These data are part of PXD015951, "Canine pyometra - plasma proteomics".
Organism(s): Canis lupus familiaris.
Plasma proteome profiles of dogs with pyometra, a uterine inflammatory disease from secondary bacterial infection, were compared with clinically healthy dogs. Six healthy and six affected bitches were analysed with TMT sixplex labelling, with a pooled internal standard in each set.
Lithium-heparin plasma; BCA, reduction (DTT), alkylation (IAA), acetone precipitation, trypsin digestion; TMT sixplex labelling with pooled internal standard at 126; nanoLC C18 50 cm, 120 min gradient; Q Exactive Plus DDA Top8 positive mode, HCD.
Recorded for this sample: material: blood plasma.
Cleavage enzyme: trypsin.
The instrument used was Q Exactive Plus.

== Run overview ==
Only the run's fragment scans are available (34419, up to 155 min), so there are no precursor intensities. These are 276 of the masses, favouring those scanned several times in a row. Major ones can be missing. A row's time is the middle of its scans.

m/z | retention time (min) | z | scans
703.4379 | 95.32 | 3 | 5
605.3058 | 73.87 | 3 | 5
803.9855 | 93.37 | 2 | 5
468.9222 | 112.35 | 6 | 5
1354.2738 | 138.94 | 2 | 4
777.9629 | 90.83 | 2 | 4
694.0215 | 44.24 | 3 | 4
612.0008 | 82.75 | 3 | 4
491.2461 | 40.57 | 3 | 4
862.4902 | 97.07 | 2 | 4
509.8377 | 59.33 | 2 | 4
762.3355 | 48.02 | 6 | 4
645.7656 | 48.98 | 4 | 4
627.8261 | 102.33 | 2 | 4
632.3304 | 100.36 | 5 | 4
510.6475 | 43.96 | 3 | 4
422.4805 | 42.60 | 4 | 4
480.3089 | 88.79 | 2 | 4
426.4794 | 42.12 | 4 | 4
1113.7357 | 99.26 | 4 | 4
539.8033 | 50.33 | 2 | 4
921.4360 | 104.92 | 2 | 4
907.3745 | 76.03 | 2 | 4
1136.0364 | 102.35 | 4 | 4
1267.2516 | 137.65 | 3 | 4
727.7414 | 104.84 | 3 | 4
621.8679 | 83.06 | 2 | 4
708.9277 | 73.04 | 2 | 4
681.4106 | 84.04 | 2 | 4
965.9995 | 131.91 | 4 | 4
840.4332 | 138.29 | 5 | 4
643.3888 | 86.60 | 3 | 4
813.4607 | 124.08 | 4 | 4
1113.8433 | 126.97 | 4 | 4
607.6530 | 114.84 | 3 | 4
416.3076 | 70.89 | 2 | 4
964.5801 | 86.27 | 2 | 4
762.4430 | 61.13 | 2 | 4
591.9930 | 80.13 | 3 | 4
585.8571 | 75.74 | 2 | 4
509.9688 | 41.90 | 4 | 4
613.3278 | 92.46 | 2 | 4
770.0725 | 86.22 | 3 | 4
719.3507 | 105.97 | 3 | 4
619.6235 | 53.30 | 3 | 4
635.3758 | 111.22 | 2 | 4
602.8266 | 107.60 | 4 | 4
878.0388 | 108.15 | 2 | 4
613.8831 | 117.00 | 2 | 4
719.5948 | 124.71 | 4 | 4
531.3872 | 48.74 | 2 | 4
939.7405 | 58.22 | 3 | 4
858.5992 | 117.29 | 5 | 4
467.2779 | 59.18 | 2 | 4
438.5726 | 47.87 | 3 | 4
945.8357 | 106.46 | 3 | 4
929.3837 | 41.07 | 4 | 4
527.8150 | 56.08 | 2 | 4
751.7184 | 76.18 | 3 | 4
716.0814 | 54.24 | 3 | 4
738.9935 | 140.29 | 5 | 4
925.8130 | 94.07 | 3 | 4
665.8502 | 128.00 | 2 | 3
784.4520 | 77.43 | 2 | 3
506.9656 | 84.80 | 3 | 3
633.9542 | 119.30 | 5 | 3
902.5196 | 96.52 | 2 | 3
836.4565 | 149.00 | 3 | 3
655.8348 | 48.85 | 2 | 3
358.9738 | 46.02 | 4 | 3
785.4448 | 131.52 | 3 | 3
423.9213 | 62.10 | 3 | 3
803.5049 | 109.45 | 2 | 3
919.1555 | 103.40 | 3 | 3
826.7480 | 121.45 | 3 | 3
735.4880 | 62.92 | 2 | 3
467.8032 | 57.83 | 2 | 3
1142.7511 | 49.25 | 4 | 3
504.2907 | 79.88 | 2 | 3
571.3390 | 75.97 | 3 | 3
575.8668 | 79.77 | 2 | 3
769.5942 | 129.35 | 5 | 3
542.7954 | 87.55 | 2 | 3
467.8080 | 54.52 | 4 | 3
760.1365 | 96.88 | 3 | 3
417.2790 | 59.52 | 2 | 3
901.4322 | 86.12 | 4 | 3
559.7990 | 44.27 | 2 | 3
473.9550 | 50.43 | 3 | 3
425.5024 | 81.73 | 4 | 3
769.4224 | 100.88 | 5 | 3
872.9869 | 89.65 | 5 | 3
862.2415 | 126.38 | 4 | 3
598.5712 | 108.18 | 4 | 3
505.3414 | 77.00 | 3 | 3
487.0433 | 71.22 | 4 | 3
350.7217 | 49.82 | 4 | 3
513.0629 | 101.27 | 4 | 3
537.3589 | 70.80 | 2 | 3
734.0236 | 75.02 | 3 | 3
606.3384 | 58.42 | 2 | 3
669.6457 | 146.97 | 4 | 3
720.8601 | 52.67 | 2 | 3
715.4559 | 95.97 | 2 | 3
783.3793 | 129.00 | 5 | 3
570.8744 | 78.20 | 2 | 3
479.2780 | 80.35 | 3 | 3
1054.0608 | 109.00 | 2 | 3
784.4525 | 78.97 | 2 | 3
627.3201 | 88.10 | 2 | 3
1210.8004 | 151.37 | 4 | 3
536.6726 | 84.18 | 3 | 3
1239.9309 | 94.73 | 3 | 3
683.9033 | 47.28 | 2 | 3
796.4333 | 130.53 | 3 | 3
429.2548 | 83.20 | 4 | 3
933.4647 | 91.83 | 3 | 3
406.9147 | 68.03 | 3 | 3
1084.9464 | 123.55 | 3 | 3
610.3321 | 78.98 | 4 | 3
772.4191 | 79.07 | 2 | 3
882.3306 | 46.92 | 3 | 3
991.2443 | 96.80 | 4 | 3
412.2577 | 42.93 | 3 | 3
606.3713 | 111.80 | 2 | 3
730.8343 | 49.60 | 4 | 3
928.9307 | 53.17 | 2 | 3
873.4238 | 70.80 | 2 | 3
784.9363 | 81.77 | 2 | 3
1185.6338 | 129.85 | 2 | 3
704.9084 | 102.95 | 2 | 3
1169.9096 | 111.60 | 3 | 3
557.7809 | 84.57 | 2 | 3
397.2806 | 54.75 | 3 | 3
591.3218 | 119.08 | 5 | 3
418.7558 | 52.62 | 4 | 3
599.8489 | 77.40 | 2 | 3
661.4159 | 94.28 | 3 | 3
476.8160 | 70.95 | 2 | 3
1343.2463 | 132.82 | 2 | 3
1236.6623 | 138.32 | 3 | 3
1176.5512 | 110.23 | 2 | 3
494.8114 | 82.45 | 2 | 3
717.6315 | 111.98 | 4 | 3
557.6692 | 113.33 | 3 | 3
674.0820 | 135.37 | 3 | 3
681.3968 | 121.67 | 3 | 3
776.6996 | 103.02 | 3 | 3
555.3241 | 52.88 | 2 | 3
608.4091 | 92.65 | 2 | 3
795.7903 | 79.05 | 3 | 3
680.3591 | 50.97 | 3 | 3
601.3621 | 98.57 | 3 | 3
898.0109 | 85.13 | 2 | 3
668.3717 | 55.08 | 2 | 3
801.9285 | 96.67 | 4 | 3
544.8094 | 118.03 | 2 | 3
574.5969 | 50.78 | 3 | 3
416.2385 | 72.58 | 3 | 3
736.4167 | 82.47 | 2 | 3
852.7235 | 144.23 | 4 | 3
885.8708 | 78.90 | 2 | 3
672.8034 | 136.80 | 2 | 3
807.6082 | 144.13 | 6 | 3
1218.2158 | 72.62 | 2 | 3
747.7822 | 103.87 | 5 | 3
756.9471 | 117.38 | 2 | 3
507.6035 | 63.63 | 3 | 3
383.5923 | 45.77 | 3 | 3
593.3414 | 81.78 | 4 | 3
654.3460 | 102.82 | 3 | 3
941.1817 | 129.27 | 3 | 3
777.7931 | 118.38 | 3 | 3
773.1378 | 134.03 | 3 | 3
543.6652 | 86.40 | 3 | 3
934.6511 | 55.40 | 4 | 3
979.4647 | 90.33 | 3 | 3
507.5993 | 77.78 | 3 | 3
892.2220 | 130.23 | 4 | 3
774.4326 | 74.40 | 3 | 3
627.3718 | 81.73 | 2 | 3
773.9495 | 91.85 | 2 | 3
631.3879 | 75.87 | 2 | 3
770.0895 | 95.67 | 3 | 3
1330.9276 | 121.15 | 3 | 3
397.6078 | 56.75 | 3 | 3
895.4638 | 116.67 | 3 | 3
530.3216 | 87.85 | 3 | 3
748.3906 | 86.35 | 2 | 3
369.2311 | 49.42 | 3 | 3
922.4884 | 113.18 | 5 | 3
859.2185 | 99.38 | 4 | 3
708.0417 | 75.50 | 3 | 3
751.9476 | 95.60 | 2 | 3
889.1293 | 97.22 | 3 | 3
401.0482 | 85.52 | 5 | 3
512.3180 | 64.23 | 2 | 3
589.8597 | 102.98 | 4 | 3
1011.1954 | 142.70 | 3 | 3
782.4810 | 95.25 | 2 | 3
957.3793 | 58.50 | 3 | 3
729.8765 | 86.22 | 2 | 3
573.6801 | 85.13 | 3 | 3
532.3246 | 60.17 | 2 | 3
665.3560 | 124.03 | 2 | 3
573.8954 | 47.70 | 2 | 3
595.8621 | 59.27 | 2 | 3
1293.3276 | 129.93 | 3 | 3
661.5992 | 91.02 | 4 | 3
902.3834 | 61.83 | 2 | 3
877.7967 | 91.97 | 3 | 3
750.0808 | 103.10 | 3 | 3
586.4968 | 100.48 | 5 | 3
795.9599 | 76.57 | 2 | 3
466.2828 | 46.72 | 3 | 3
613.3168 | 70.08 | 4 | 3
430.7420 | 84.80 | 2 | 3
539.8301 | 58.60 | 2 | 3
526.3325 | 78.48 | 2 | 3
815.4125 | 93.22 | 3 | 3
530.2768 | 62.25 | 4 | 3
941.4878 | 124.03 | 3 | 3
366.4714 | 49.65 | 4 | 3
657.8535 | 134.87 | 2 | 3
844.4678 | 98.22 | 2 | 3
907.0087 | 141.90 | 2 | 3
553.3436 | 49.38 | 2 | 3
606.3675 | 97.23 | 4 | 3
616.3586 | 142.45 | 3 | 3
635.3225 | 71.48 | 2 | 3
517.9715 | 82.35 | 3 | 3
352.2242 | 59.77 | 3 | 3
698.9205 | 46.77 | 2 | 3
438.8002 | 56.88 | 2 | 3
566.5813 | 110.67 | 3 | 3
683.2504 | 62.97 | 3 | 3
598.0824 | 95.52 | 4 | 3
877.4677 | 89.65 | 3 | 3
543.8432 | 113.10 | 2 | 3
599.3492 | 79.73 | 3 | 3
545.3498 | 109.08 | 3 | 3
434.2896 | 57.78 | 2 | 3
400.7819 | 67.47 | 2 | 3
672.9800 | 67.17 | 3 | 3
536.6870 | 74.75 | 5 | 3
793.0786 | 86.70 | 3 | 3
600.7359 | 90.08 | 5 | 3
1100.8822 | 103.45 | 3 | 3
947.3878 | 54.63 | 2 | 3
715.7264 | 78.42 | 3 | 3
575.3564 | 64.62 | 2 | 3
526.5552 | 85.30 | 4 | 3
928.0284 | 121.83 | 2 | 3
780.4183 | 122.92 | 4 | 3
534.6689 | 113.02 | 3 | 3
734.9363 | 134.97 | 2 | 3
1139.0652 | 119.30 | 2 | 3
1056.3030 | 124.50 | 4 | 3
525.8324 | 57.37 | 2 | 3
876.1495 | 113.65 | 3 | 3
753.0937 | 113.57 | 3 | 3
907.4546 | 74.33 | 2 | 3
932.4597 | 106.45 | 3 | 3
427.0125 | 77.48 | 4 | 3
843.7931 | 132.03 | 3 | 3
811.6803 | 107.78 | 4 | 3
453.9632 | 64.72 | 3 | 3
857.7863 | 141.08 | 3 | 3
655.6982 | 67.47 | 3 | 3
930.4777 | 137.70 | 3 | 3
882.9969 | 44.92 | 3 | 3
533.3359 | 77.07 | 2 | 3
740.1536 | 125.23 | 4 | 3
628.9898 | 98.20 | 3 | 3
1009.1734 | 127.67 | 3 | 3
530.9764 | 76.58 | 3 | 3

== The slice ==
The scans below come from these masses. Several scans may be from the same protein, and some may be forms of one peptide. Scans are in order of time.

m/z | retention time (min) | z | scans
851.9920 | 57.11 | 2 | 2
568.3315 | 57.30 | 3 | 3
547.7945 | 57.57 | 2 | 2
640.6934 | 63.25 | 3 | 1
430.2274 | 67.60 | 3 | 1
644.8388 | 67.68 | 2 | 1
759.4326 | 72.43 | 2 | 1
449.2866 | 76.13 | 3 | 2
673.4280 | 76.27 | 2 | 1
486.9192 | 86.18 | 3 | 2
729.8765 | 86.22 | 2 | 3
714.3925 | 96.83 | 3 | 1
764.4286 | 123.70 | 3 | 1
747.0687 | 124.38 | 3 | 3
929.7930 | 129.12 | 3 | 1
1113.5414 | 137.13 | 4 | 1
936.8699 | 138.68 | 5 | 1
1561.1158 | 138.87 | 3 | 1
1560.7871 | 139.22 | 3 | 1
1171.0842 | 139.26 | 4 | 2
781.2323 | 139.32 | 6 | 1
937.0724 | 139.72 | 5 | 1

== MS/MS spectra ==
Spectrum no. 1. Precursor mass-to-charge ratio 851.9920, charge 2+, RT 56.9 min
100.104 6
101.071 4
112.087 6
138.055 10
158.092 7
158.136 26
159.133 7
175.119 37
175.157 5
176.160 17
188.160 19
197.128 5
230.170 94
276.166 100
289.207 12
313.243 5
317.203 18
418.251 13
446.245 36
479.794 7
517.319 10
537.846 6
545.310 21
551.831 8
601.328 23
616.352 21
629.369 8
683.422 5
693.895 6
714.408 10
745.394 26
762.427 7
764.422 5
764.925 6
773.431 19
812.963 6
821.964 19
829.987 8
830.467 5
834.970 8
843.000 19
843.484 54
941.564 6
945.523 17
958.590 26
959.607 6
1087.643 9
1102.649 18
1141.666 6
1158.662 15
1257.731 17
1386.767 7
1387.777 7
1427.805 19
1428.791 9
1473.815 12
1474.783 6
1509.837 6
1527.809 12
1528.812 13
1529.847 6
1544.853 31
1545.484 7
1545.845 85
Leading candidate: [TMT6plex]-SEVAEK[TMT6plex]PVETR
How sure: 99%
Runners-up: nothing close
Source protein: Inter-alpha-trypsin inhibitor heavy chain 4 (ITIH4, A0A8C0M760)
Labelled peaks: 276.166 [y2+] | 230.170 [tag ion] | 843.484 [prec-NH3++] | 175.119 [y1+] | 446.245 [b2+] | 958.590 [y6+] | 745.394 [b5+] | 601.328 [y5+] | 616.352 [b4+] | 545.310 [b3+] | 843.000 [prec-H2O++] | 1427.805 [b9+] | 1102.649 [b6+] | 317.203 [b1+] | 1257.731 [y9+] | 1158.662 [y8+] | 418.251 [a2+] | 289.207 [a1+] | 714.408 [b9++] | 517.319 [a3+] | 1087.643 [y7+] | 551.831 [b6++] | 629.369 [y9++] | 1387.777 [y10+ 13C] | 479.794 [y6++] | 1386.767 [y10+] | 158.092 [y1-NH3+] | 693.895 [y10++] | 112.087 [Imm-R-NH3] | 941.564 [y6-NH3+] | 764.925 [b10++] | 197.128 [internal-PV]

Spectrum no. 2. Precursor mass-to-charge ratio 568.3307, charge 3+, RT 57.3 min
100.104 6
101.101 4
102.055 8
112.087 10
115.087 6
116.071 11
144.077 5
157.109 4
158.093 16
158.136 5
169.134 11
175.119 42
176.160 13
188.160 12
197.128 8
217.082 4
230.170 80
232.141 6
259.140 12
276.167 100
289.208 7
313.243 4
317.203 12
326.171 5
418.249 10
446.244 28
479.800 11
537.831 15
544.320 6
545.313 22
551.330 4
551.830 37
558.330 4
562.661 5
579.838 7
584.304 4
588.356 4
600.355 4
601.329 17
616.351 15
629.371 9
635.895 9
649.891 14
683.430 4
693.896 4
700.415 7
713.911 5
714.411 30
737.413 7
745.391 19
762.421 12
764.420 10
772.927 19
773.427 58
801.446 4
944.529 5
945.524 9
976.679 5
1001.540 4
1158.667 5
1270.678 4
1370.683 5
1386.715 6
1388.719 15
Same neutral mass as scan 1, at another charge and at about the same time. The peaks in common include that scan's b9++, y1+, y2+, y5+, y6++, y8+, y9++ and y10++.
Leading candidate: [TMT6plex]-SEVAEK[TMT6plex]PVETR
How sure: 99%
Runners-up: nothing close
Source protein: Inter-alpha-trypsin inhibitor heavy chain 4 (ITIH4, A0A8C0M760)
Labelled peaks: 276.167 [y2+] | 230.170 [tag ion] | 175.119 [y1+] | 551.830 [b6++] | 714.411 [b9++] | 446.244 [b2+] | 545.313 [b3+] | 745.391 [b5+] | 601.329 [y5+] | 158.093 [y1-NH3+] | 616.351 [b4+] | 649.891 [b8++] | 259.140 [y2-NH3+] | 317.203 [b1+] | 169.134 [internal-PV-CO] | 479.800 [y6++] | 418.249 [a2+] | 112.087 [Imm-R-NH3] | 629.371 [y9++] | 197.128 [internal-PV] | 102.055 [Imm-E] | 579.838 [y8++] | 289.208 [a1+] | 544.320 [y7++] | 326.171 [internal-PVE] | 1158.667 [y8+] | 584.304 [y5-NH3+] | 600.355 [b7++] | 157.109 [y1-H2O+] | 693.896 [y10++] | 683.430 [internal-EK[TMT6plex]PV] | 588.356 [a4+]

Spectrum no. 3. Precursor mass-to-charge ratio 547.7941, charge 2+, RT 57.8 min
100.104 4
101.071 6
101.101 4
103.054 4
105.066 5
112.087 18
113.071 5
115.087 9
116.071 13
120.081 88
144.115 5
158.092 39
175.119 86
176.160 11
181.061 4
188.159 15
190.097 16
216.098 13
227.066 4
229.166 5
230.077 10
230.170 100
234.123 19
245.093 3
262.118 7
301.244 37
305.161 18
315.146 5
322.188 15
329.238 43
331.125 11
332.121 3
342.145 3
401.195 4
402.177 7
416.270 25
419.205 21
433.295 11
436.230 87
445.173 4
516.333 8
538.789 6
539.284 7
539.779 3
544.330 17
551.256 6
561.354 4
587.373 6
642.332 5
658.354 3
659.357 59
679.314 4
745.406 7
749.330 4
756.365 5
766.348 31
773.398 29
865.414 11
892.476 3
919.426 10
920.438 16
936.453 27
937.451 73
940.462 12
Leading candidate: [TMT6plex]-VSQDNFR
How sure: 99%
Runners-up: nothing close
Source protein: Inter-alpha-trypsin inhibitor heavy chain 4 (ITIH4, A0A8C0M760)
Labelled peaks: 230.170 [tag ion] | 120.081 [Imm-F] | 436.230 [y3+] | 175.119 [y1+] | 659.357 [b4+] | 329.238 [b1+] | 158.092 [y1-NH3+] | 301.244 [a1+] | 766.348 [y6+] | 773.398 [b5+] | 416.270 [b2+] | 419.205 [y3-NH3+] | 234.123 [internal-NF-CO] | 305.161 [y2-NH3+] | 112.087 [Imm-R-NH3] | 544.330 [b3+] | 322.188 [y2+] | 216.098 [internal-SQ] | 331.125 [internal-SQD] | 230.077 [internal-DN] | 516.333 [a3+] | 262.118 [internal-NF] | 745.406 [a5+] | 539.284 [prec-NH3++] | 551.256 [y4+] | 101.071 [Imm-Q] | 538.789 [prec-H2O++] | 642.332 [b4-NH3+] | 756.365 [b5-NH3+] | 679.314 [y5+]

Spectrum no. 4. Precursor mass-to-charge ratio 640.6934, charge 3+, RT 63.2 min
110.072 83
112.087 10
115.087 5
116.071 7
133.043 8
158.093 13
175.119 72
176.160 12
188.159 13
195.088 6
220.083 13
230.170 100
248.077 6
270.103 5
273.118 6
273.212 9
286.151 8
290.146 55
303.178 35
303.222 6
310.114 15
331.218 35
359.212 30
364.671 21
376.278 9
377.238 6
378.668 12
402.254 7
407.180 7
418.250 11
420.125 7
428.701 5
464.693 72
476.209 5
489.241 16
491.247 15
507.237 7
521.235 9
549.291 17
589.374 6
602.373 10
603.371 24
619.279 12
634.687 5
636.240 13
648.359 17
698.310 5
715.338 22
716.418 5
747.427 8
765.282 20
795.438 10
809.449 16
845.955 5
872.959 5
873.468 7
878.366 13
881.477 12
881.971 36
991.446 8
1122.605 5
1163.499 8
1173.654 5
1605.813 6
Leading candidate: [TMT6plex]-TSMVVTK[TMT6plex]PEGEQR
How sure: 99%
Runners-up: nothing close
Source protein: Inter-alpha-trypsin inhibitor heavy chain 4 (ITIH4, A0A8C0M760)
Labelled peaks: 230.170 [tag ion] | 175.119 [y1+] | 331.218 [b1+] | 303.178 [y2+] | 603.371 [b7++] | 715.338 [y6+] | 648.359 [b4+] | 549.291 [b3+] | 489.241 [y4+] | 809.449 [b11++] | 158.093 [y1-NH3+] | 418.250 [b2+] | 112.087 [Imm-R-NH3] | 286.151 [y2-NH3+] | 747.427 [b5+] | 303.222 [a1+] | 698.310 [y6-NH3+] | 716.418 [b9++] | 634.687 [prec-H2O+++]

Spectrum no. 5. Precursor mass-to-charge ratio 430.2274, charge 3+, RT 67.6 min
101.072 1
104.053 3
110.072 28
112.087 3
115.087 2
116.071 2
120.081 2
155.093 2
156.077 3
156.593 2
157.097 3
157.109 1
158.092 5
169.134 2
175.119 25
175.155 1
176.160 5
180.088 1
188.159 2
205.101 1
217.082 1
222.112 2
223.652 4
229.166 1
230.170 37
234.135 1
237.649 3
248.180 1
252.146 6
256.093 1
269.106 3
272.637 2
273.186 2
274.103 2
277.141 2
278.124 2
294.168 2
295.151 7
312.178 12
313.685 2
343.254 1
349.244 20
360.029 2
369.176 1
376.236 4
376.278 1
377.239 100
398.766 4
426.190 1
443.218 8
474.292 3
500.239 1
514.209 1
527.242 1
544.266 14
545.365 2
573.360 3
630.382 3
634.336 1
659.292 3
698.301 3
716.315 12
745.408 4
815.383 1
Leading candidate: [TMT6plex]-FPVGDTMHR
How sure: 99%
Runners-up: nothing close
Source protein: Inter-alpha-trypsin inhibitor heavy chain 4 (ITIH4, A0A8C0M760)
Labelled peaks: 377.239 [b1+] | 230.170 [tag ion] | 110.072 [Imm-H] | 175.119 [y1+] | 349.244 [a1+] | 544.266 [y4+] | 716.315 [y6+] | 312.178 [y2+] | 443.218 [y3+] | 295.151 [y2-NH3+] | 158.092 [y1-NH3+] | 745.408 [b5+] | 104.053 [Imm-M] | 474.292 [b2+] | 659.292 [y5+] | 269.106 [internal-MH] | 573.360 [b3+] | 630.382 [b4+] | 698.301 [y6-H2O+] | 157.097 [internal-VG] | 112.087 [Imm-R-NH3] | 156.593 [y2++] | 272.637 [y4++] | 545.365 [a3+] | 294.168 [y2-H2O+] | 274.103 [internal-GDT] | 120.081 [Imm-F] | 222.112 [y3++] | 426.190 [y3-NH3+] | 157.109 [y1-H2O+] | 256.093 [internal-GDT-H2O] | 815.383 [y7+] | 527.242 [y4-NH3+] | 217.082 [internal-DT] | 369.176 [internal-PVGD]

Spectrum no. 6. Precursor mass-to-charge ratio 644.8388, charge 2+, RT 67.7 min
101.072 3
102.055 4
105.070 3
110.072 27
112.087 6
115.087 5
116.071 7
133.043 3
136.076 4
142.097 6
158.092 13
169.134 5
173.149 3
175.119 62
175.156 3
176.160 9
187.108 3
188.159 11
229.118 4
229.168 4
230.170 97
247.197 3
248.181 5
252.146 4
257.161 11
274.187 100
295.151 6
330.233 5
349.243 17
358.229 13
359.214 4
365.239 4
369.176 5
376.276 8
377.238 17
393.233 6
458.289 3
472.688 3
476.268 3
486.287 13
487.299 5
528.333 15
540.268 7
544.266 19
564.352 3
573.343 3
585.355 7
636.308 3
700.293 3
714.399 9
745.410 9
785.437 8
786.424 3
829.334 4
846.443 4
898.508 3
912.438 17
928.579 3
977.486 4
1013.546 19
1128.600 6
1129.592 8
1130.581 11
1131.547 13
Same neutral mass as scan 5, at another charge and at about the same time. Recurring here: that scan's b1+, b5+, y1+ and y4+.
Leading candidate: [TMT6plex]-FPVGDTMHR
How sure: 98%
Runners-up: nothing close
Source protein: Inter-alpha-trypsin inhibitor heavy chain 4 (ITIH4, A0A8C0M760)
Labelled peaks: 230.170 [tag ion] | 175.119 [y1+] | 110.072 [Imm-H] | 544.266 [y4+] | 349.243 [a1+] | 912.438 [y8+] | 377.238 [b1+] | 158.092 [y1-NH3+] | 745.410 [b5+] | 295.151 [y2-NH3+] | 112.087 [Imm-R-NH3] | 369.176 [internal-PVGD] | 846.443 [b6+] | 977.486 [b7+]

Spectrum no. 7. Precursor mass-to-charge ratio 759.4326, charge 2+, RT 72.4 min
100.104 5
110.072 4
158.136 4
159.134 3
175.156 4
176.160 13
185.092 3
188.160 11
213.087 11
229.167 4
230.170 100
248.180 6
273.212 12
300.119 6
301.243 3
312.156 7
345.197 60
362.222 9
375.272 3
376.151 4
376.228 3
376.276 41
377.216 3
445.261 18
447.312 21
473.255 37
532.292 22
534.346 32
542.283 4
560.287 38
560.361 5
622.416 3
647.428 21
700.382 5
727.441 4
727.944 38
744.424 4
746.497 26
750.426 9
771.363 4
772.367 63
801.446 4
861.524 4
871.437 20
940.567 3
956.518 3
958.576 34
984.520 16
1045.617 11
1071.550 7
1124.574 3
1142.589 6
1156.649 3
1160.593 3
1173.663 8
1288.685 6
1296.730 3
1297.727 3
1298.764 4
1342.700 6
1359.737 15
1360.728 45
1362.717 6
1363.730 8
Leading candidate: [TMT6plex]-DQSPDVLSAK[TMT6plex]
How sure: 99%
Runners-up: nothing close
Source protein: Inter-alpha-trypsin inhibitor heavy chain 4 (ITIH4, A0A8C0M760)
Labelled peaks: 230.170 [tag ion] | 772.367 [b5+] | 345.197 [b1+] | 376.276 [y1+] | 560.287 [b3+] | 473.255 [b2+] | 958.576 [y7+] | 534.346 [y3+] | 746.497 [y5+] | 532.292 [a3+] | 647.428 [y4+] | 447.312 [y2+] | 871.437 [b6+] | 445.261 [a2+] | 984.520 [b7+] | 213.087 [internal-PD] | 1045.617 [y8+] | 750.426 [prec-H2O++] | 1173.663 [y9+] | 312.156 [internal-PDV] | 1071.550 [b8+] | 300.119 [internal-SPD] | 1142.589 [b9+] | 542.283 [b3-H2O+] | 861.524 [y6+] | 940.567 [y7-H2O+] | 1124.574 [b9-H2O+] | 956.518 [a7+] | 185.092 [internal-SP] | 1156.649 [y9-NH3+]

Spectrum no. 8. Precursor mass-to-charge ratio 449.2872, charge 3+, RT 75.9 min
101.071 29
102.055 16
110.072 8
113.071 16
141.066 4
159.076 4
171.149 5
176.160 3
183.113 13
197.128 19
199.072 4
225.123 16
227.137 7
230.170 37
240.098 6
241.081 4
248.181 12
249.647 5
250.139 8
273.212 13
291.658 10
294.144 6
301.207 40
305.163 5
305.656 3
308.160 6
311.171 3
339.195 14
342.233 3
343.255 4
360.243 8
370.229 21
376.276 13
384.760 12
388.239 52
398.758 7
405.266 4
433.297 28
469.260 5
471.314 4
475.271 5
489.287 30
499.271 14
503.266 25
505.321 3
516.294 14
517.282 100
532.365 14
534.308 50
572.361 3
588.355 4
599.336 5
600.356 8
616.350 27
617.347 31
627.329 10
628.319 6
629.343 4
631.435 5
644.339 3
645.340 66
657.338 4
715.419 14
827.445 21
Leading candidate: [TMT6plex]-GSEIVVVGK[TMT6plex]
How sure: 90%
Runners-up: nothing close
Source protein: Inter-alpha-trypsin inhibitor heavy chain 4 (ITIH4, A0A8C0M760)
Labelled peaks: 230.170 [tag ion] | 433.297 [y2+] | 616.350 [b4+] | 503.266 [b3+] | 102.055 [Imm-E] | 715.419 [b5+] | 532.365 [y3+] | 376.276 [y1+] | 475.271 [a3+] | 631.435 [y4+] | 588.355 [a4+]

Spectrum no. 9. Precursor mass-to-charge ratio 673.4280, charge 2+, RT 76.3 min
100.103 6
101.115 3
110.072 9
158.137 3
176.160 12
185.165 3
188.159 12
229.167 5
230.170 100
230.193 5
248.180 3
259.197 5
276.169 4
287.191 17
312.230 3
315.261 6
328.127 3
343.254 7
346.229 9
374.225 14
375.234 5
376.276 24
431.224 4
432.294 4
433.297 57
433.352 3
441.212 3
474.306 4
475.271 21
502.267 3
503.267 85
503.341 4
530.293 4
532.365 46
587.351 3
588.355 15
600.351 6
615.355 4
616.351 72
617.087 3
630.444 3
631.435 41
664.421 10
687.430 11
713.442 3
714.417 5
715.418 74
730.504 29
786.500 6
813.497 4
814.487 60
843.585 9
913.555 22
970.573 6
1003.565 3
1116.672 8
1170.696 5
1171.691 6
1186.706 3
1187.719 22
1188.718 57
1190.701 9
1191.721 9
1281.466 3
The same neutral mass as scan 8, in a different charge state and at about the same time. The peaks in common include scan 8's b3+, b4+, b5+, y1+, y2+, y3+ and y4+.
Leading candidate: [TMT6plex]-GSEIVVVGK[TMT6plex]
How sure: 99%
Runners-up: nothing close
Source protein: Inter-alpha-trypsin inhibitor heavy chain 4 (ITIH4, A0A8C0M760)
Labelled peaks: 230.170 [tag ion] | 503.267 [b3+] | 715.418 [b5+] | 616.351 [b4+] | 814.487 [b6+] | 433.297 [y2+] | 532.365 [y3+] | 631.435 [y4+] | 730.504 [y5+] | 376.276 [y1+] | 913.555 [b7+] | 475.271 [a3+] | 287.191 [b1+] | 588.355 [a4+] | 374.225 [b2+] | 664.421 [prec-H2O++] | 346.229 [a2+] | 843.585 [y6+] | 970.573 [b8+] | 259.197 [a1+] | 312.230 [internal-IVV]

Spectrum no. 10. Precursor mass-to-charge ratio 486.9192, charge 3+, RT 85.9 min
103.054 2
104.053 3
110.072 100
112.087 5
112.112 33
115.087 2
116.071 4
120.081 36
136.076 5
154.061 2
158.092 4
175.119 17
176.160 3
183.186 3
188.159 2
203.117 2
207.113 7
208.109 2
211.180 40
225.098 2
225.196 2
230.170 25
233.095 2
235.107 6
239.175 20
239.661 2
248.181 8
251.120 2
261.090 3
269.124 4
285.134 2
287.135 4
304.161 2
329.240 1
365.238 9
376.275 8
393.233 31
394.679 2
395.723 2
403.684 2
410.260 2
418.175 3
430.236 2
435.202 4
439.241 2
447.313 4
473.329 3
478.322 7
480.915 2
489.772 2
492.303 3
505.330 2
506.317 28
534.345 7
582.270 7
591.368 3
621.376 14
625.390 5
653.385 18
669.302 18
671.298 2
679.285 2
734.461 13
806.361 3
Leading candidate: [TMT6plex]-YIFHSFMER
How sure: 99%
Runners-up: nothing close
Source protein: Inter-alpha-trypsin inhibitor heavy chain 4 (ITIH4, A0A8C0M760)
Labelled peaks: 110.072 [Imm-H] | 120.081 [Imm-F] | 393.233 [b1+] | 506.317 [b2+] | 230.170 [tag ion] | 669.302 [y5+] | 653.385 [b3+] | 175.119 [y1+] | 365.238 [a1+] | 478.322 [a2+] | 207.113 [internal-SF-CO] | 582.270 [y4+] | 235.107 [internal-SF] | 112.087 [Imm-R-NH3] | 625.390 [a3+] | 136.076 [Imm-Y] | 287.135 [y2-NH3+] | 435.202 [y3+] | 158.092 [y1-NH3+] | 418.175 [y3-NH3+] | 104.053 [Imm-M] | 261.090 [internal-ME] | 806.361 [y6+] | 480.915 [prec-H2O+++] | 439.241 [b5++] | 225.098 [internal-HS] | 304.161 [y2+] | 285.134 [internal-FH] | 233.095 [internal-ME-CO] | 394.679 [y6-H2O++] | 430.236 [b5-H2O++] | 395.723 [b4++] | 403.684 [y6++]

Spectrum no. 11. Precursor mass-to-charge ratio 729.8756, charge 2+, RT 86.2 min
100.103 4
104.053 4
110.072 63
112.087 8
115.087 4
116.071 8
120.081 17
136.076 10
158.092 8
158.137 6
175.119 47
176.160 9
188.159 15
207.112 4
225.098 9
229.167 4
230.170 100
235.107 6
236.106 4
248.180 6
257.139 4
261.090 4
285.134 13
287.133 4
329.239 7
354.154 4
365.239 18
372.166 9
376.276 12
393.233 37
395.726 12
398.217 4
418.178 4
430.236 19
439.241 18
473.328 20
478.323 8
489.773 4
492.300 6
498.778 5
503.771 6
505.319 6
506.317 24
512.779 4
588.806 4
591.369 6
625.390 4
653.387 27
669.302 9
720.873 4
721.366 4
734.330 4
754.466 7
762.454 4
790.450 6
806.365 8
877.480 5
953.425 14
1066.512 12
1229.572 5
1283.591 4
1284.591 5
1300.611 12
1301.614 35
Same neutral mass as scan 10, at another charge and at about the same time. Recurring here: scan 10's b1+, b2+, b3+, b4++, b5++, y1+, y5+ and y6+.
Leading candidate: [TMT6plex]-YIFHSFMER
How sure: 99%
Runners-up: nothing close
Source protein: Inter-alpha-trypsin inhibitor heavy chain 4 (ITIH4, A0A8C0M760)
Labelled peaks: 230.170 [tag ion] | 110.072 [Imm-H] | 175.119 [y1+] | 393.233 [b1+] | 653.387 [b3+] | 506.317 [b2+] | 430.236 [b5-H2O++] | 439.241 [b5++] | 365.239 [a1+] | 120.081 [Imm-F] | 953.425 [y7+] | 285.134 [internal-FH] | 1066.512 [y8+] | 395.726 [b4++] | 136.076 [Imm-Y] | 669.302 [y5+] | 372.166 [internal-FHS] | 225.098 [internal-HS] | 158.092 [y1-NH3+] | 478.323 [a2+] | 806.365 [y6+] | 112.087 [Imm-R-NH3] | 790.450 [b4+] | 503.771 [b6-H2O++] | 235.107 [internal-SF] | 877.480 [b5+] | 354.154 [internal-FHS-H2O] | 287.133 [y2-NH3+] | 418.178 [y3-NH3+] | 721.366 [prec-NH3++] | 625.390 [a3+] | 207.112 [internal-SF-CO] | 398.217 [internal-IFH] | 261.090 [internal-ME] | 104.053 [Imm-M] | 512.779 [b6++] | 762.454 [a4+] | 257.139 [internal-FH-CO] | 720.873 [prec-H2O++]

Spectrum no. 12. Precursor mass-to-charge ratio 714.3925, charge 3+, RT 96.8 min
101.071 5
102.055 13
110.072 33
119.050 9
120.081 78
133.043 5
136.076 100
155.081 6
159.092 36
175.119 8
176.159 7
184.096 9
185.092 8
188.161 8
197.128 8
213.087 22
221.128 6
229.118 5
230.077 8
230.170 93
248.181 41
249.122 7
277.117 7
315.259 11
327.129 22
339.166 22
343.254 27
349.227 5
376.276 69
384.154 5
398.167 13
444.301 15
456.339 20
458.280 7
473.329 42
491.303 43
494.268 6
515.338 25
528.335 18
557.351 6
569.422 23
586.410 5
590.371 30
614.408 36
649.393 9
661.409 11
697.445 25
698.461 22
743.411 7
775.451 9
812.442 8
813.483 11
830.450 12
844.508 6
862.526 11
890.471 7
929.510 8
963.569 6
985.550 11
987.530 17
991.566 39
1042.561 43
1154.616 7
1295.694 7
Leading candidate: [TMT6plex]-LTAVTFEYPDNAVDK[TMT6plex]
How sure: 99%
Runners-up: nothing close
Source protein: Inter-alpha-trypsin inhibitor heavy chain 4 (ITIH4, A0A8C0M760)
Labelled peaks: 136.076 [Imm-Y] | 230.170 [tag ion] | 120.081 [Imm-F] | 376.276 [y1+] | 491.303 [y2+] | 991.566 [b7+] | 614.408 [b4+] | 590.371 [y3+] | 343.254 [b1+] | 697.445 [b5-H2O+] | 515.338 [b3+] | 327.129 [internal-PDN] | 213.087 [internal-PD] | 987.530 [y7+] | 444.301 [b2+] | 102.055 [Imm-E] | 398.167 [internal-PDNA] | 862.526 [b6+] | 661.409 [y4+] | 315.259 [a1+] | 775.451 [y5+] | 230.077 [internal-DN] | 185.092 [internal-PD-CO] | 890.471 [y6+] | 249.122 [internal-TF] | 277.117 [internal-FE] | 494.268 [y7++] | 844.508 [b6-H2O+] | 963.569 [a7+] | 221.128 [internal-TF-CO] | 586.410 [a4+]

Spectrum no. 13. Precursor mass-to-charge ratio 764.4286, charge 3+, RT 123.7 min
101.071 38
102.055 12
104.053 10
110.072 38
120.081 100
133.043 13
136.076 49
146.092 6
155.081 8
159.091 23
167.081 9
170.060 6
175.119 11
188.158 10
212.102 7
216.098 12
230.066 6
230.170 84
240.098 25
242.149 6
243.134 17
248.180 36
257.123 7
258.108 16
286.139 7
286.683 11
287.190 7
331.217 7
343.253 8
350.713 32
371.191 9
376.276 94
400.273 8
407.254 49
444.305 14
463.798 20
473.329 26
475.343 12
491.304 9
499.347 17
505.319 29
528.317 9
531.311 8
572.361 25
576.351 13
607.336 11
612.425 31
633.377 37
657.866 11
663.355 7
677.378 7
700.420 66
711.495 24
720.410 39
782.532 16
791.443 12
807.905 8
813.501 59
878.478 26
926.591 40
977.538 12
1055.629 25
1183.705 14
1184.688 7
Leading candidate: [TMT6plex]-TIQQLLEQMVSASGAEK[TMT6plex]
How sure: 99%
Runners-up: nothing close
Source protein: Inter-alpha-trypsin inhibitor heavy chain 4 (ITIH4, A0A8C0M760)
Labelled peaks: 376.276 [y1+] | 230.170 [tag ion] | 700.420 [b4+] | 813.501 [b5+] | 926.591 [b6+] | 720.410 [y5+] | 101.071 [Imm-Q] | 633.377 [y4+] | 505.319 [y2+] | 878.478 [y7+] | 240.098 [internal-GAE-H2O] | 1055.629 [b7+] | 572.361 [b3+] | 258.108 [internal-GAE] | 444.305 [b2+] | 1183.705 [b8+] | 576.351 [y3+] | 102.055 [Imm-E] | 791.443 [y6+] | 977.538 [y8+] | 216.098 [internal-ASG] | 104.053 [Imm-M] | 371.191 [internal-LEQ] | 331.217 [b1+]

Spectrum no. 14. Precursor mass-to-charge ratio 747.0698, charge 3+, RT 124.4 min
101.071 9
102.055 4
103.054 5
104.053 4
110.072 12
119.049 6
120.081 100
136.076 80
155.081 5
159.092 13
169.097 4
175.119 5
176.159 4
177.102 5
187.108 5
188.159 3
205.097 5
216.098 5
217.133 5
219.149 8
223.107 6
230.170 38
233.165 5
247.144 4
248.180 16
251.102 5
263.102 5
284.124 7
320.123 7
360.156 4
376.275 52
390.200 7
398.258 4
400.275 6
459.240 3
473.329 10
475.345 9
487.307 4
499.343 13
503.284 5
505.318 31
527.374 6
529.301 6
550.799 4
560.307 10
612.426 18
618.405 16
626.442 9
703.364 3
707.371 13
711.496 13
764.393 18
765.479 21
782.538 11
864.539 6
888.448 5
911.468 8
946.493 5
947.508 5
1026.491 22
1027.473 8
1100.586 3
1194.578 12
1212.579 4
Leading candidate: [TMT6plex]-C[Carbamidomethyl]LGFGFDVSYVFLEK[TMT6plex]
How sure: 99%
Runners-up: nothing close
Source protein: Inter-alpha-trypsin inhibitor heavy chain 4 (ITIH4, A0A8C0M760)
Labelled peaks: 120.081 [Imm-F] | 136.076 [Imm-Y] | 376.275 [y1+] | 230.170 [tag ion] | 505.318 [y2+] | 1026.491 [b7+] | 765.479 [y4+] | 764.393 [b5+] | 618.405 [y3+] | 707.371 [b4+] | 1194.578 [b9-H2O+] | 560.307 [b3+] | 911.468 [b6+] | 219.149 [internal-VF-CO] | 390.200 [b1+] | 320.123 [internal-GFD] | 864.539 [y5+] | 223.107 [internal-SY-CO] | 503.284 [b2+] | 251.102 [internal-SY] | 205.097 [internal-GF] | 177.102 [internal-GF-CO] | 263.102 [internal-FD] | 187.108 [internal-VS] | 487.307 [y2-H2O+] | 169.097 [internal-VS-H2O] | 1212.579 [b9+] | 247.144 [internal-VF] | 102.055 [Imm-E]

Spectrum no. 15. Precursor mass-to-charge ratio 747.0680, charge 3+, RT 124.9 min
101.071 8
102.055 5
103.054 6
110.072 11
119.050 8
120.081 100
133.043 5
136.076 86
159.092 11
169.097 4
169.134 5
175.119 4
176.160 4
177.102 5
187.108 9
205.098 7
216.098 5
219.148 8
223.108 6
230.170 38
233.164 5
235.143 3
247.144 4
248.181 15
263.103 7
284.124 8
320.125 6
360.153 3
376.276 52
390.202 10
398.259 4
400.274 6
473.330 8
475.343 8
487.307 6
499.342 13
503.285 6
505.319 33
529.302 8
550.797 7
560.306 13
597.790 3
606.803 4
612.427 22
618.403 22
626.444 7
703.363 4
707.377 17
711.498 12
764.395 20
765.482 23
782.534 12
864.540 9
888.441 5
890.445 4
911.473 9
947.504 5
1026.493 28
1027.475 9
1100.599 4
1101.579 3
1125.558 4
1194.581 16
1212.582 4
Same precursor as scan 14. The peaks in common include scan 14's b5+, b6+, b7+, b9+, y1+, y2+, y3+ and y5+.
Leading candidate: [TMT6plex]-C[Carbamidomethyl]LGFGFDVSYVFLEK[TMT6plex]
How sure: 99%
Runners-up: nothing close
Source protein: Inter-alpha-trypsin inhibitor heavy chain 4 (ITIH4, A0A8C0M760)
Labelled peaks: 120.081 [Imm-F] | 136.076 [Imm-Y] | 376.276 [y1+] | 230.170 [tag ion] | 505.319 [y2+] | 1026.493 [b7+] | 618.403 [y3+] | 764.395 [b5+] | 707.377 [b4+] | 1194.581 [b9-H2O+] | 560.306 [b3+] | 390.202 [b1+] | 911.473 [b6+] | 187.108 [internal-VS] | 864.540 [y5+] | 219.148 [internal-VF-CO] | 205.098 [internal-GF] | 263.103 [internal-FD] | 503.285 [b2+] | 320.125 [internal-GFD] | 487.307 [y2-H2O+] | 102.055 [Imm-E] | 177.102 [internal-GF-CO] | 133.043 [Imm-C(cam)] | 1212.582 [b9+] | 1125.558 [b8+] | 169.097 [internal-VS-H2O] | 247.144 [internal-VF]

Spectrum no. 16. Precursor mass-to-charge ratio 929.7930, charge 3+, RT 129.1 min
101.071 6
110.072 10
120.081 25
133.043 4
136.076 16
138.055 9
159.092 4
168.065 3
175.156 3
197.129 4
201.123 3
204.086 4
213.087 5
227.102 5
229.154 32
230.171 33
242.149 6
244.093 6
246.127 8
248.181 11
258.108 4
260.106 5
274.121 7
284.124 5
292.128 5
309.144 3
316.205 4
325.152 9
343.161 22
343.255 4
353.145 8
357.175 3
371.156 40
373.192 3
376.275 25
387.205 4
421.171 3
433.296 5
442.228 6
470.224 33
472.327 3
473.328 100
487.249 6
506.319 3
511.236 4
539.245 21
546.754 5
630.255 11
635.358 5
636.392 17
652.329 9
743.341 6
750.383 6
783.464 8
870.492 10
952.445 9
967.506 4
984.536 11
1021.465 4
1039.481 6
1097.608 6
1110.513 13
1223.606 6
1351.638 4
Leading candidate: [TMT6plex]-IYEDSDSALQLQDFYQEVANPL
How sure: 90%
Runners-up: nothing close
Source protein: Inter-alpha-trypsin inhibitor heavy chain 4 (ITIH4, A0A8C0M760)
Labelled peaks: 230.171 [tag ion] | 229.154 [y2+] | 120.081 [Imm-F] | 136.076 [Imm-Y] | 1110.513 [b8+] | 952.445 [b6+] | 101.071 [Imm-Q] | 1039.481 [b7+] | 1223.606 [b9+] | 750.383 [b4+] | 635.358 [b3+] | 1021.465 [b7-H2O+] | 343.255 [b1+] | 1351.638 [b10+] | 357.175 [internal-LQD] | 506.319 [b2+] | 421.171 [internal-YQE]

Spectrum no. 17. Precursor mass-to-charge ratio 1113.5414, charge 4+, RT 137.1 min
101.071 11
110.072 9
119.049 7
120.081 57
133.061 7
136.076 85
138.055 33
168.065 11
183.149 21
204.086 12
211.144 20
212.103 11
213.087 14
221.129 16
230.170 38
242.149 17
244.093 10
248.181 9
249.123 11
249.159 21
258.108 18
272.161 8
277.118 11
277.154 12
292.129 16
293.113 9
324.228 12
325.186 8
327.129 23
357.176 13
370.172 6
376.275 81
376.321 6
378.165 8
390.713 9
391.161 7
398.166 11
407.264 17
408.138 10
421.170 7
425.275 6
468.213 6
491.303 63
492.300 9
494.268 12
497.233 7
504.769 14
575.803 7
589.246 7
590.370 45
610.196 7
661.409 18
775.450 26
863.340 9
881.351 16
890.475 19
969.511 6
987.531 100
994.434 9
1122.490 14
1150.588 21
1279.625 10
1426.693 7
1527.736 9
Against scan 12, this peptide measures about 2309.98 Da heavier. Recurring here: that scan's y1+, y2+, y3+, y4+, y5+, y6+, y7+ and y7++.
Leading candidate: IYEDSDSALQLQDFYQEVANPLLTAVTFEYPDNAVDK[TMT6plex]
How sure: 90%
Runners-up: nothing close
Source protein: Inter-alpha-trypsin inhibitor heavy chain 4 (ITIH4, A0A8C0M760)
Labelled peaks: 987.531 [y7+] | 136.076 [Imm-Y] | 376.275 [y1+] | 491.303 [y2+] | 120.081 [Imm-F] | 590.370 [y3+] | 230.170 [tag ion] | 775.450 [y5+] | 327.129 [internal-PDN] | 1150.588 [y8+] | 183.149 [internal-PL-CO] | 249.159 [a2+] | 211.144 [internal-PL] | 890.475 [y6+] | 661.409 [y4+] | 258.108 [internal-QE] | 242.149 [internal-LQ] | 881.351 [b8+] | 221.129 [internal-TF-CO] | 292.129 [internal-YQ] | 213.087 [internal-PD] | 1122.490 [b10+] | 357.176 [internal-LQD] | 494.268 [y7++] | 324.228 [internal-PLL] | 277.154 [b2+] | 212.103 [internal-NP] | 398.166 [internal-PDNA] | 249.123 [internal-TF] | 101.071 [Imm-Q] | 277.118 [internal-FE] | 1279.625 [y9+] | 408.138 [internal-YED] | 244.093 [internal-QD] | 1527.736 [y11+] | 293.113 [internal-YE] | 994.434 [b9+] | 863.340 [b8-H2O+] | 272.161 [internal-SAL] | 378.165 [internal-TFE] | 325.186 [internal-NPL] | 421.170 [internal-YQE] | 497.233 [internal-PDNAV] | 1426.693 [y10+] | 391.161 [internal-QDF] | 575.803 [y8++] | 969.511 [y7-H2O+] | 425.275 [internal-PLLT]

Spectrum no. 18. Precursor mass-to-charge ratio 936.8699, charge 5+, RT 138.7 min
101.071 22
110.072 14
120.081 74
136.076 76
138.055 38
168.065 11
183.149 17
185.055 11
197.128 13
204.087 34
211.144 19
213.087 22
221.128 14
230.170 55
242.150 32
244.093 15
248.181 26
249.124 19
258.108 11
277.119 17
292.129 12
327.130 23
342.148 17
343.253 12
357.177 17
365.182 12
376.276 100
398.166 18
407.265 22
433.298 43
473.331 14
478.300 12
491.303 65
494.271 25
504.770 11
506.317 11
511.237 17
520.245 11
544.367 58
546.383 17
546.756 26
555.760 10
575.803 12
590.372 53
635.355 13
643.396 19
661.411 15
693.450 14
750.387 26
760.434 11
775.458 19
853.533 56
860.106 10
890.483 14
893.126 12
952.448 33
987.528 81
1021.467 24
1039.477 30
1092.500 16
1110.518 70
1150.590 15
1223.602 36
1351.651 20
Against scan 17, this peptide measures about 229.18 Da heavier. The peaks in common include scan 17's y3+, y4+, y5+, y6+, y7+, y7++, y8+ and y8++. Moved by the same mass: that scan's b8+ to 1110.518, b9+ to 1223.602, b10+ to 1351.651.
Leading candidate: [TMT6plex]-IYEDSDSALQLQDFYQEVANPLLTAVTFEYPDNAVDK[TMT6plex]
How sure: 90%
Runners-up: nothing close
Source protein: Inter-alpha-trypsin inhibitor heavy chain 4 (ITIH4, A0A8C0M760)
Labelled peaks: 376.276 [y1+] | 987.528 [y7+] | 136.076 [Imm-Y] | 120.081 [Imm-F] | 1110.518 [b8+] | 491.303 [y2+] | 230.170 [tag ion] | 590.372 [y3+] | 1223.602 [b9+] | 952.448 [b6+] | 242.150 [internal-LQ] | 1039.477 [b7+] | 750.387 [b4+] | 494.271 [y7++] | 1021.467 [b7-H2O+] | 327.130 [internal-PDN] | 101.071 [Imm-Q] | 213.087 [internal-PD] | 1351.651 [b10+] | 775.458 [y5+] | 249.124 [internal-TF] | 643.396 [y4-H2O+] | 211.144 [internal-PL] | 398.166 [internal-PDNA] | 357.177 [internal-LQD] | 277.119 [internal-FE] | 183.149 [internal-PL-CO] | 1092.500 [b8-H2O+] | 661.411 [y4+] | 1150.590 [y8+] | 244.093 [internal-QD] | 221.128 [internal-TF-CO] | 890.483 [y6+] | 635.355 [b3+] | 343.253 [b1+] | 575.803 [y8++] | 292.129 [internal-YQ] | 258.108 [internal-QE] | 506.317 [b2+]

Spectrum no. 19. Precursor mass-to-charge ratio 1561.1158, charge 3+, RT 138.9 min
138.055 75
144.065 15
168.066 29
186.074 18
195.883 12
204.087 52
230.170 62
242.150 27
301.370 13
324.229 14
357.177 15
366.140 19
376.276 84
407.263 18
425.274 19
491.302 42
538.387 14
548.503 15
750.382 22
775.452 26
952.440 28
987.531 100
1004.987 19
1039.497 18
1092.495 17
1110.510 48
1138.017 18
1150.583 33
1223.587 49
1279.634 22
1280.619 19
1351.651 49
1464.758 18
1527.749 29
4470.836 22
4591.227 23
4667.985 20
Leading candidate: [TMT6plex]-IYEDSDSALQLQDFYQEVANPLLTAVTFEYPDNAVDK[TMT6plex] with an M+1 precursor
How sure: 55%
Runners-up: [TMT6plex]-IYEDSDSALQLQDFYQEVAN[Deamidated]PLLTAVTFEYPDNAVDK[TMT6plex] [25%]
Either deamidation, or the instrument picked a heavier isotope.
Source protein: Inter-alpha-trypsin inhibitor heavy chain 4 (ITIH4, A0A8C0M760)
Labelled peaks (top candidate): 987.531 [y7+] | 376.276 [y1+] | 230.170 [tag ion] | 1223.587 [b9+] | 1351.651 [b10+] | 1110.510 [b8+] | 491.302 [y2+] | 1150.583 [y8+] | 1527.749 [y11+] | 952.440 [b6+] | 242.150 [internal-LQ] | 775.452 [y5+] | 750.382 [b4+] | 1279.634 [y9+] | 425.274 [internal-PLLT] | 1464.758 [b11+] | 1092.495 [b8-H2O+] | 357.177 [internal-LQD] | 324.229 [internal-PLL]

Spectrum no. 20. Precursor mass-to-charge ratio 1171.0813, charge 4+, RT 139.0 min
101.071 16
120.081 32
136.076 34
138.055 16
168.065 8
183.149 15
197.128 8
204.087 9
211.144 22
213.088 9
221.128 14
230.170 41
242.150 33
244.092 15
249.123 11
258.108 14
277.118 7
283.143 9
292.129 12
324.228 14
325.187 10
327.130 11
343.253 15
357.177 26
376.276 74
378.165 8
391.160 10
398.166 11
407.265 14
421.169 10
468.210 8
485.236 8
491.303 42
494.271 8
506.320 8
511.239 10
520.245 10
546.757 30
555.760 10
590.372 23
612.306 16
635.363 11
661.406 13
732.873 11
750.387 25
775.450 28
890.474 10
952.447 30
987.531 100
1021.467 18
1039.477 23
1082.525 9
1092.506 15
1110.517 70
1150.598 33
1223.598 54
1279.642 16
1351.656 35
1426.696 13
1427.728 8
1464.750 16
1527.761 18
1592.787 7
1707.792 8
Against scan 18, the neutral mass is about 0.98 Da heavier. Shared peaks include that scan's y2+, y3+, y4+, y5+, y6+, y7+, y7++ and y8+.
Leading candidate: [TMT6plex]-IYEDSDSALQLQDFYQEVAN[Deamidated]PLLTAVTFEYPDNAVDK[TMT6plex]
How sure: 55%
Runners-up: [TMT6plex]-IYEDSDSALQLQDFYQEVANPLLTAVTFEYPDNAVDK[TMT6plex] with an M+1 precursor [15%]; [TMT6plex]-IYEDSDSALQLQDFYQ[Deamidated]EVANPLLTAVTFEYPDNAVDK[TMT6plex] [15%]
Either deamidation, or the instrument picked a heavier isotope.
Source protein: Inter-alpha-trypsin inhibitor heavy chain 4 (ITIH4, A0A8C0M760)
Labelled peaks (top candidate): 987.531 [y7+] | 376.276 [y1+] | 1110.517 [b8+] | 1223.598 [b9+] | 491.303 [y2+] | 230.170 [tag ion] | 1351.656 [b10+] | 136.076 [Imm-Y] | 1150.598 [y8+] | 242.150 [internal-LQ] | 120.081 [Imm-F] | 952.447 [b6+] | 775.450 [y5+] | 357.177 [internal-LQD] | 750.387 [b4+] | 1039.477 [b7+] | 590.372 [y3+] | 211.144 [internal-PL] | 1021.467 [b7-H2O+] | 1527.761 [y11+] | 1279.642 [y9+] | 1464.750 [b11+] | 101.071 [Imm-Q] | 183.149 [internal-PL-CO] | 343.253 [b1+] | 244.092 [internal-QD] | 1092.506 [b8-H2O+] | 324.228 [internal-PLL] | 221.128 [internal-TF-CO] | 258.108 [internal-QE] | 661.406 [y4+] | 1426.696 [y10+] | 292.129 [internal-YQ] | 398.166 [internal-PDNA] | 635.363 [b3+] | 249.123 [internal-TF] | 327.130 [internal-PDN] | 890.474 [y6+] | 391.160 [internal-QDF] | 421.169 [internal-YQE] | 213.088 [internal-N[Deamidated]P] | 1082.525 [a8+] | 494.271 [y7++] | 506.320 [b2+] | 378.165 [internal-TFE] | 485.236 [internal-QLQD] | 277.118 [internal-FE] | 1592.787 [b12+]

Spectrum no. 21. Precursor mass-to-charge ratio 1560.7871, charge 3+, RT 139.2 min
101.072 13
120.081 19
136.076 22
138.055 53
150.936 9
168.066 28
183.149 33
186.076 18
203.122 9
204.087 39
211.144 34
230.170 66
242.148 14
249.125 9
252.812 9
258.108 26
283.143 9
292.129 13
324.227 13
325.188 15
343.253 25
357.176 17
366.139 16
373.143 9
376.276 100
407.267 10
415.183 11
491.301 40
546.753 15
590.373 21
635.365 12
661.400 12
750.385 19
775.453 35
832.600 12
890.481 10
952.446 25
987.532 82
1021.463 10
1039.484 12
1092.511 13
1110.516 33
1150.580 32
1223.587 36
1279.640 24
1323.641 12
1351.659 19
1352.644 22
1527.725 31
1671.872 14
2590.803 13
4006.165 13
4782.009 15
The same neutral mass as scan 18, at another charge. The peaks in common include that scan's y1+, y2+, y3+, y4+, y5+, y6+, y7+ and y8+.
Leading candidate: [TMT6plex]-IYEDSDSALQLQDFYQEVANPLLTAVTFEYPDNAVDK[TMT6plex]
How sure: 99%
Runners-up: nothing close
Source protein: Inter-alpha-trypsin inhibitor heavy chain 4 (ITIH4, A0A8C0M760)
Labelled peaks: 376.276 [y1+] | 987.532 [y7+] | 230.170 [tag ion] | 491.301 [y2+] | 1223.587 [b9+] | 775.453 [y5+] | 211.144 [internal-PL] | 1110.516 [b8+] | 183.149 [internal-PL-CO] | 1150.580 [y8+] | 1527.725 [y11+] | 258.108 [internal-QE] | 952.446 [b6+] | 343.253 [b1+] | 1279.640 [y9+] | 136.076 [Imm-Y] | 590.373 [y3+] | 750.385 [b4+] | 120.081 [Imm-F] | 1351.659 [b10+] | 357.176 [internal-LQD] | 325.188 [internal-NPL] | 242.148 [internal-LQ] | 324.227 [internal-PLL] | 101.072 [Imm-Q] | 292.129 [internal-YQ] | 1092.511 [b8-H2O+] | 661.400 [y4+] | 1039.484 [b7+] | 635.365 [b3+] | 1021.463 [b7-H2O+] | 890.481 [y6+] | 283.143 [internal-ANP] | 249.125 [internal-TF]

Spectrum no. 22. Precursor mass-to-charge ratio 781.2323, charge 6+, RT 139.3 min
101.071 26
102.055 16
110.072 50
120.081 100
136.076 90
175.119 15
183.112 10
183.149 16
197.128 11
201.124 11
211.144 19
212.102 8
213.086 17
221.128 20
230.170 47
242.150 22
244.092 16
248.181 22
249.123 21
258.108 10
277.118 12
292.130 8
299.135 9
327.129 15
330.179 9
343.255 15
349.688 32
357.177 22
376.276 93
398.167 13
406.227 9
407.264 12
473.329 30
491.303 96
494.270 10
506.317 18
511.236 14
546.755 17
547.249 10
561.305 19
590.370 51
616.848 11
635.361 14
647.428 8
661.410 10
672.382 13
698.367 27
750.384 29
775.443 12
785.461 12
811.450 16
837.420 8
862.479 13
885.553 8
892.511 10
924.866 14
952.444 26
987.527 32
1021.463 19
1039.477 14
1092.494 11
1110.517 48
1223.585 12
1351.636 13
Leading candidate: [TMT6plex]-IYEDSDSALQLQDFYQEVANPLLTAVTFEYPDNAVDK[TMT6plex] with an M+2 precursor
How sure: 85%
Runners-up: nothing close
Source protein: Inter-alpha-trypsin inhibitor heavy chain 4 (ITIH4, A0A8C0M760)
Labelled peaks: 120.081 [Imm-F] | 491.303 [y2+] | 376.276 [y1+] | 136.076 [Imm-Y] | 590.370 [y3+] | 1110.517 [b8+] | 230.170 [tag ion] | 987.527 [y7+] | 750.384 [b4+] | 101.071 [Imm-Q] | 952.444 [b6+] | 242.150 [internal-LQ] | 357.177 [internal-LQD] | 249.123 [internal-TF] | 221.128 [internal-TF-CO] | 211.144 [internal-PL] | 1021.463 [b7-H2O+] | 506.317 [b2+] | 213.086 [internal-PD] | 244.092 [internal-QD] | 183.149 [internal-PL-CO] | 102.055 [Imm-E] | 327.129 [internal-PDN] | 343.255 [b1+] | 1039.477 [b7+] | 635.361 [b3+] | 398.167 [internal-PDNA] | 1223.585 [b9+] | 775.443 [y5+] | 277.118 [internal-FE] | 1092.494 [b8-H2O+] | 201.124 [internal-VT] | 494.270 [y7++] | 183.112 [internal-VT-H2O] | 661.410 [y4+] | 258.108 [internal-QE] | 837.420 [b5+] | 212.102 [internal-NP] | 292.130 [internal-YQ]

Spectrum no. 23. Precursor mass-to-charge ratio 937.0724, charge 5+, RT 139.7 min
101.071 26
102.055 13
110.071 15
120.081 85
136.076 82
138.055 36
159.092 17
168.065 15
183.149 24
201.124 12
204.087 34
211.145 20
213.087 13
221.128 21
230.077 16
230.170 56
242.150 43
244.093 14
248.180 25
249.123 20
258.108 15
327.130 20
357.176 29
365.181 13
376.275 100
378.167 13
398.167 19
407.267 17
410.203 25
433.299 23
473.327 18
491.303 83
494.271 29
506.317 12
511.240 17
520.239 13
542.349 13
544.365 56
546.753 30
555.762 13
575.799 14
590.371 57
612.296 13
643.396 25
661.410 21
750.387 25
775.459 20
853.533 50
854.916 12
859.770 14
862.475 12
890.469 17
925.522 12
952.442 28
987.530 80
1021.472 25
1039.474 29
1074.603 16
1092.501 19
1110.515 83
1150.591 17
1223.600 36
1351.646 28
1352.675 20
Leading candidate: [TMT6plex]-IYEDSDSALQLQDFYQEVANPLLTAVTFEYPDNAVDK[TMT6plex] with an M+1 precursor
How sure: 55%
Runners-up: [TMT6plex]-IYEDSDSALQLQDFYQEVAN[Deamidated]PLLTAVTFEYPDNAVDK[TMT6plex] [15%]; [TMT6plex]-IYEDSDSALQLQ[Deamidated]DFYQEVANPLLTAVTFEYPDNAVDK[TMT6plex] [10%]
Either deamidation, or the instrument picked a heavier isotope.
Source protein: Inter-alpha-trypsin inhibitor heavy chain 4 (ITIH4, A0A8C0M760)
Labelled peaks (top candidate): 376.275 [y1+] | 120.081 [Imm-F] | 491.303 [y2+] | 1110.515 [b8+] | 136.076 [Imm-Y] | 987.530 [y7+] | 590.371 [y3+] | 230.170 [tag ion] | 242.150 [internal-LQ] | 1223.600 [b9+] | 494.271 [y7++] | 1039.474 [b7+] | 357.176 [internal-LQD] | 1351.646 [b10+] | 952.442 [b6+] | 101.071 [Imm-Q] | 1021.472 [b7-H2O+] | 643.396 [y4-H2O+] | 750.387 [b4+] | 183.149 [internal-PL-CO] | 661.410 [y4+] | 221.128 [internal-TF-CO] | 249.123 [internal-TF] | 775.459 [y5+] | 327.130 [internal-PDN] | 211.145 [internal-PL] | 398.167 [internal-PDNA] | 1092.501 [b8-H2O+] | 1150.591 [y8+] | 890.469 [y6+] | 230.077 [internal-DN] | 258.108 [internal-QE] | 575.799 [y8++] | 244.093 [internal-QD] | 213.087 [internal-PD] | 378.167 [internal-TFE] | 102.055 [Imm-E] | 520.239 [internal-YQEV] | 506.317 [b2+] | 201.124 [internal-VT]

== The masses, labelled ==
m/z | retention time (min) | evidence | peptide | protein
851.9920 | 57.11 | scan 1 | [TMT6plex]-SEVAEK[TMT6plex]PVETR | ITIH4
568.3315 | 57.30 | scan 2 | [TMT6plex]-SEVAEK[TMT6plex]PVETR | ITIH4
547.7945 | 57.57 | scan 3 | [TMT6plex]-VSQDNFR | ITIH4
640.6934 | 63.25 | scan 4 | [TMT6plex]-TSMVVTK[TMT6plex]PEGEQR | ITIH4
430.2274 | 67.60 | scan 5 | [TMT6plex]-FPVGDTMHR | ITIH4
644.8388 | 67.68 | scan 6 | [TMT6plex]-FPVGDTMHR | ITIH4
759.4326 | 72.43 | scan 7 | [TMT6plex]-DQSPDVLSAK[TMT6plex] | ITIH4
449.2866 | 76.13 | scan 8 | [TMT6plex]-GSEIVVVGK[TMT6plex] | ITIH4
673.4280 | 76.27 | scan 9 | [TMT6plex]-GSEIVVVGK[TMT6plex] | ITIH4
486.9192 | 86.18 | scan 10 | [TMT6plex]-YIFHSFMER | ITIH4
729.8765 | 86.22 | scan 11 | [TMT6plex]-YIFHSFMER | ITIH4
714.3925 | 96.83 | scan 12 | [TMT6plex]-LTAVTFEYPDNAVDK[TMT6plex] | ITIH4
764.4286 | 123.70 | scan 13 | [TMT6plex]-TIQQLLEQMVSASGAEK[TMT6plex] | ITIH4
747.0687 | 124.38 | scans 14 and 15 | [TMT6plex]-C[Carbamidomethyl]LGFGFDVSYVFLEK[TMT6plex] | ITIH4
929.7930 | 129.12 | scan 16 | [TMT6plex]-IYEDSDSALQLQDFYQEVANPL | ITIH4
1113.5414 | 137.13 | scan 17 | IYEDSDSALQLQDFYQEVANPLLTAVTFEYPDNAVDK[TMT6plex] | ITIH4
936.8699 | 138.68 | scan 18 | [TMT6plex]-IYEDSDSALQLQDFYQEVANPLLTAVTFEYPDNAVDK[TMT6plex] | ITIH4
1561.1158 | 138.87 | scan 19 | [TMT6plex]-IYEDSDSALQLQDFYQEVANPLLTAVTFEYPDNAVDK[TMT6plex] with an M+1 precursor (uncertain) | ITIH4
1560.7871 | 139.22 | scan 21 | [TMT6plex]-IYEDSDSALQLQDFYQEVANPLLTAVTFEYPDNAVDK[TMT6plex] | ITIH4
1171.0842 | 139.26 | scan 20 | [TMT6plex]-IYEDSDSALQLQDFYQEVAN[Deamidated]PLLTAVTFEYPDNAVDK[TMT6plex] (uncertain) | ITIH4
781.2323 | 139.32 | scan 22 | [TMT6plex]-IYEDSDSALQLQDFYQEVANPLLTAVTFEYPDNAVDK[TMT6plex] with an M+2 precursor | ITIH4
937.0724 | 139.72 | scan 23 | [TMT6plex]-IYEDSDSALQLQDFYQEVANPLLTAVTFEYPDNAVDK[TMT6plex] with an M+1 precursor (uncertain) | ITIH4

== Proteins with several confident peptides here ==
- Scans 1, 2, 3, 4, 5, 6, 7, 8, 9, 10, 11, 12, 13, 14, 15, 16, 17, 18, 19, 20, 21, 22 and 23: 12 peptides of Inter-alpha-trypsin inhibitor heavy chain 4 (ITIH4, A0A8C0M760). These scans cover residues 483-497, 509-552, 557-565, 568-577, 607-615, 621-637, 658-681 and 697-705 of its 986 residues.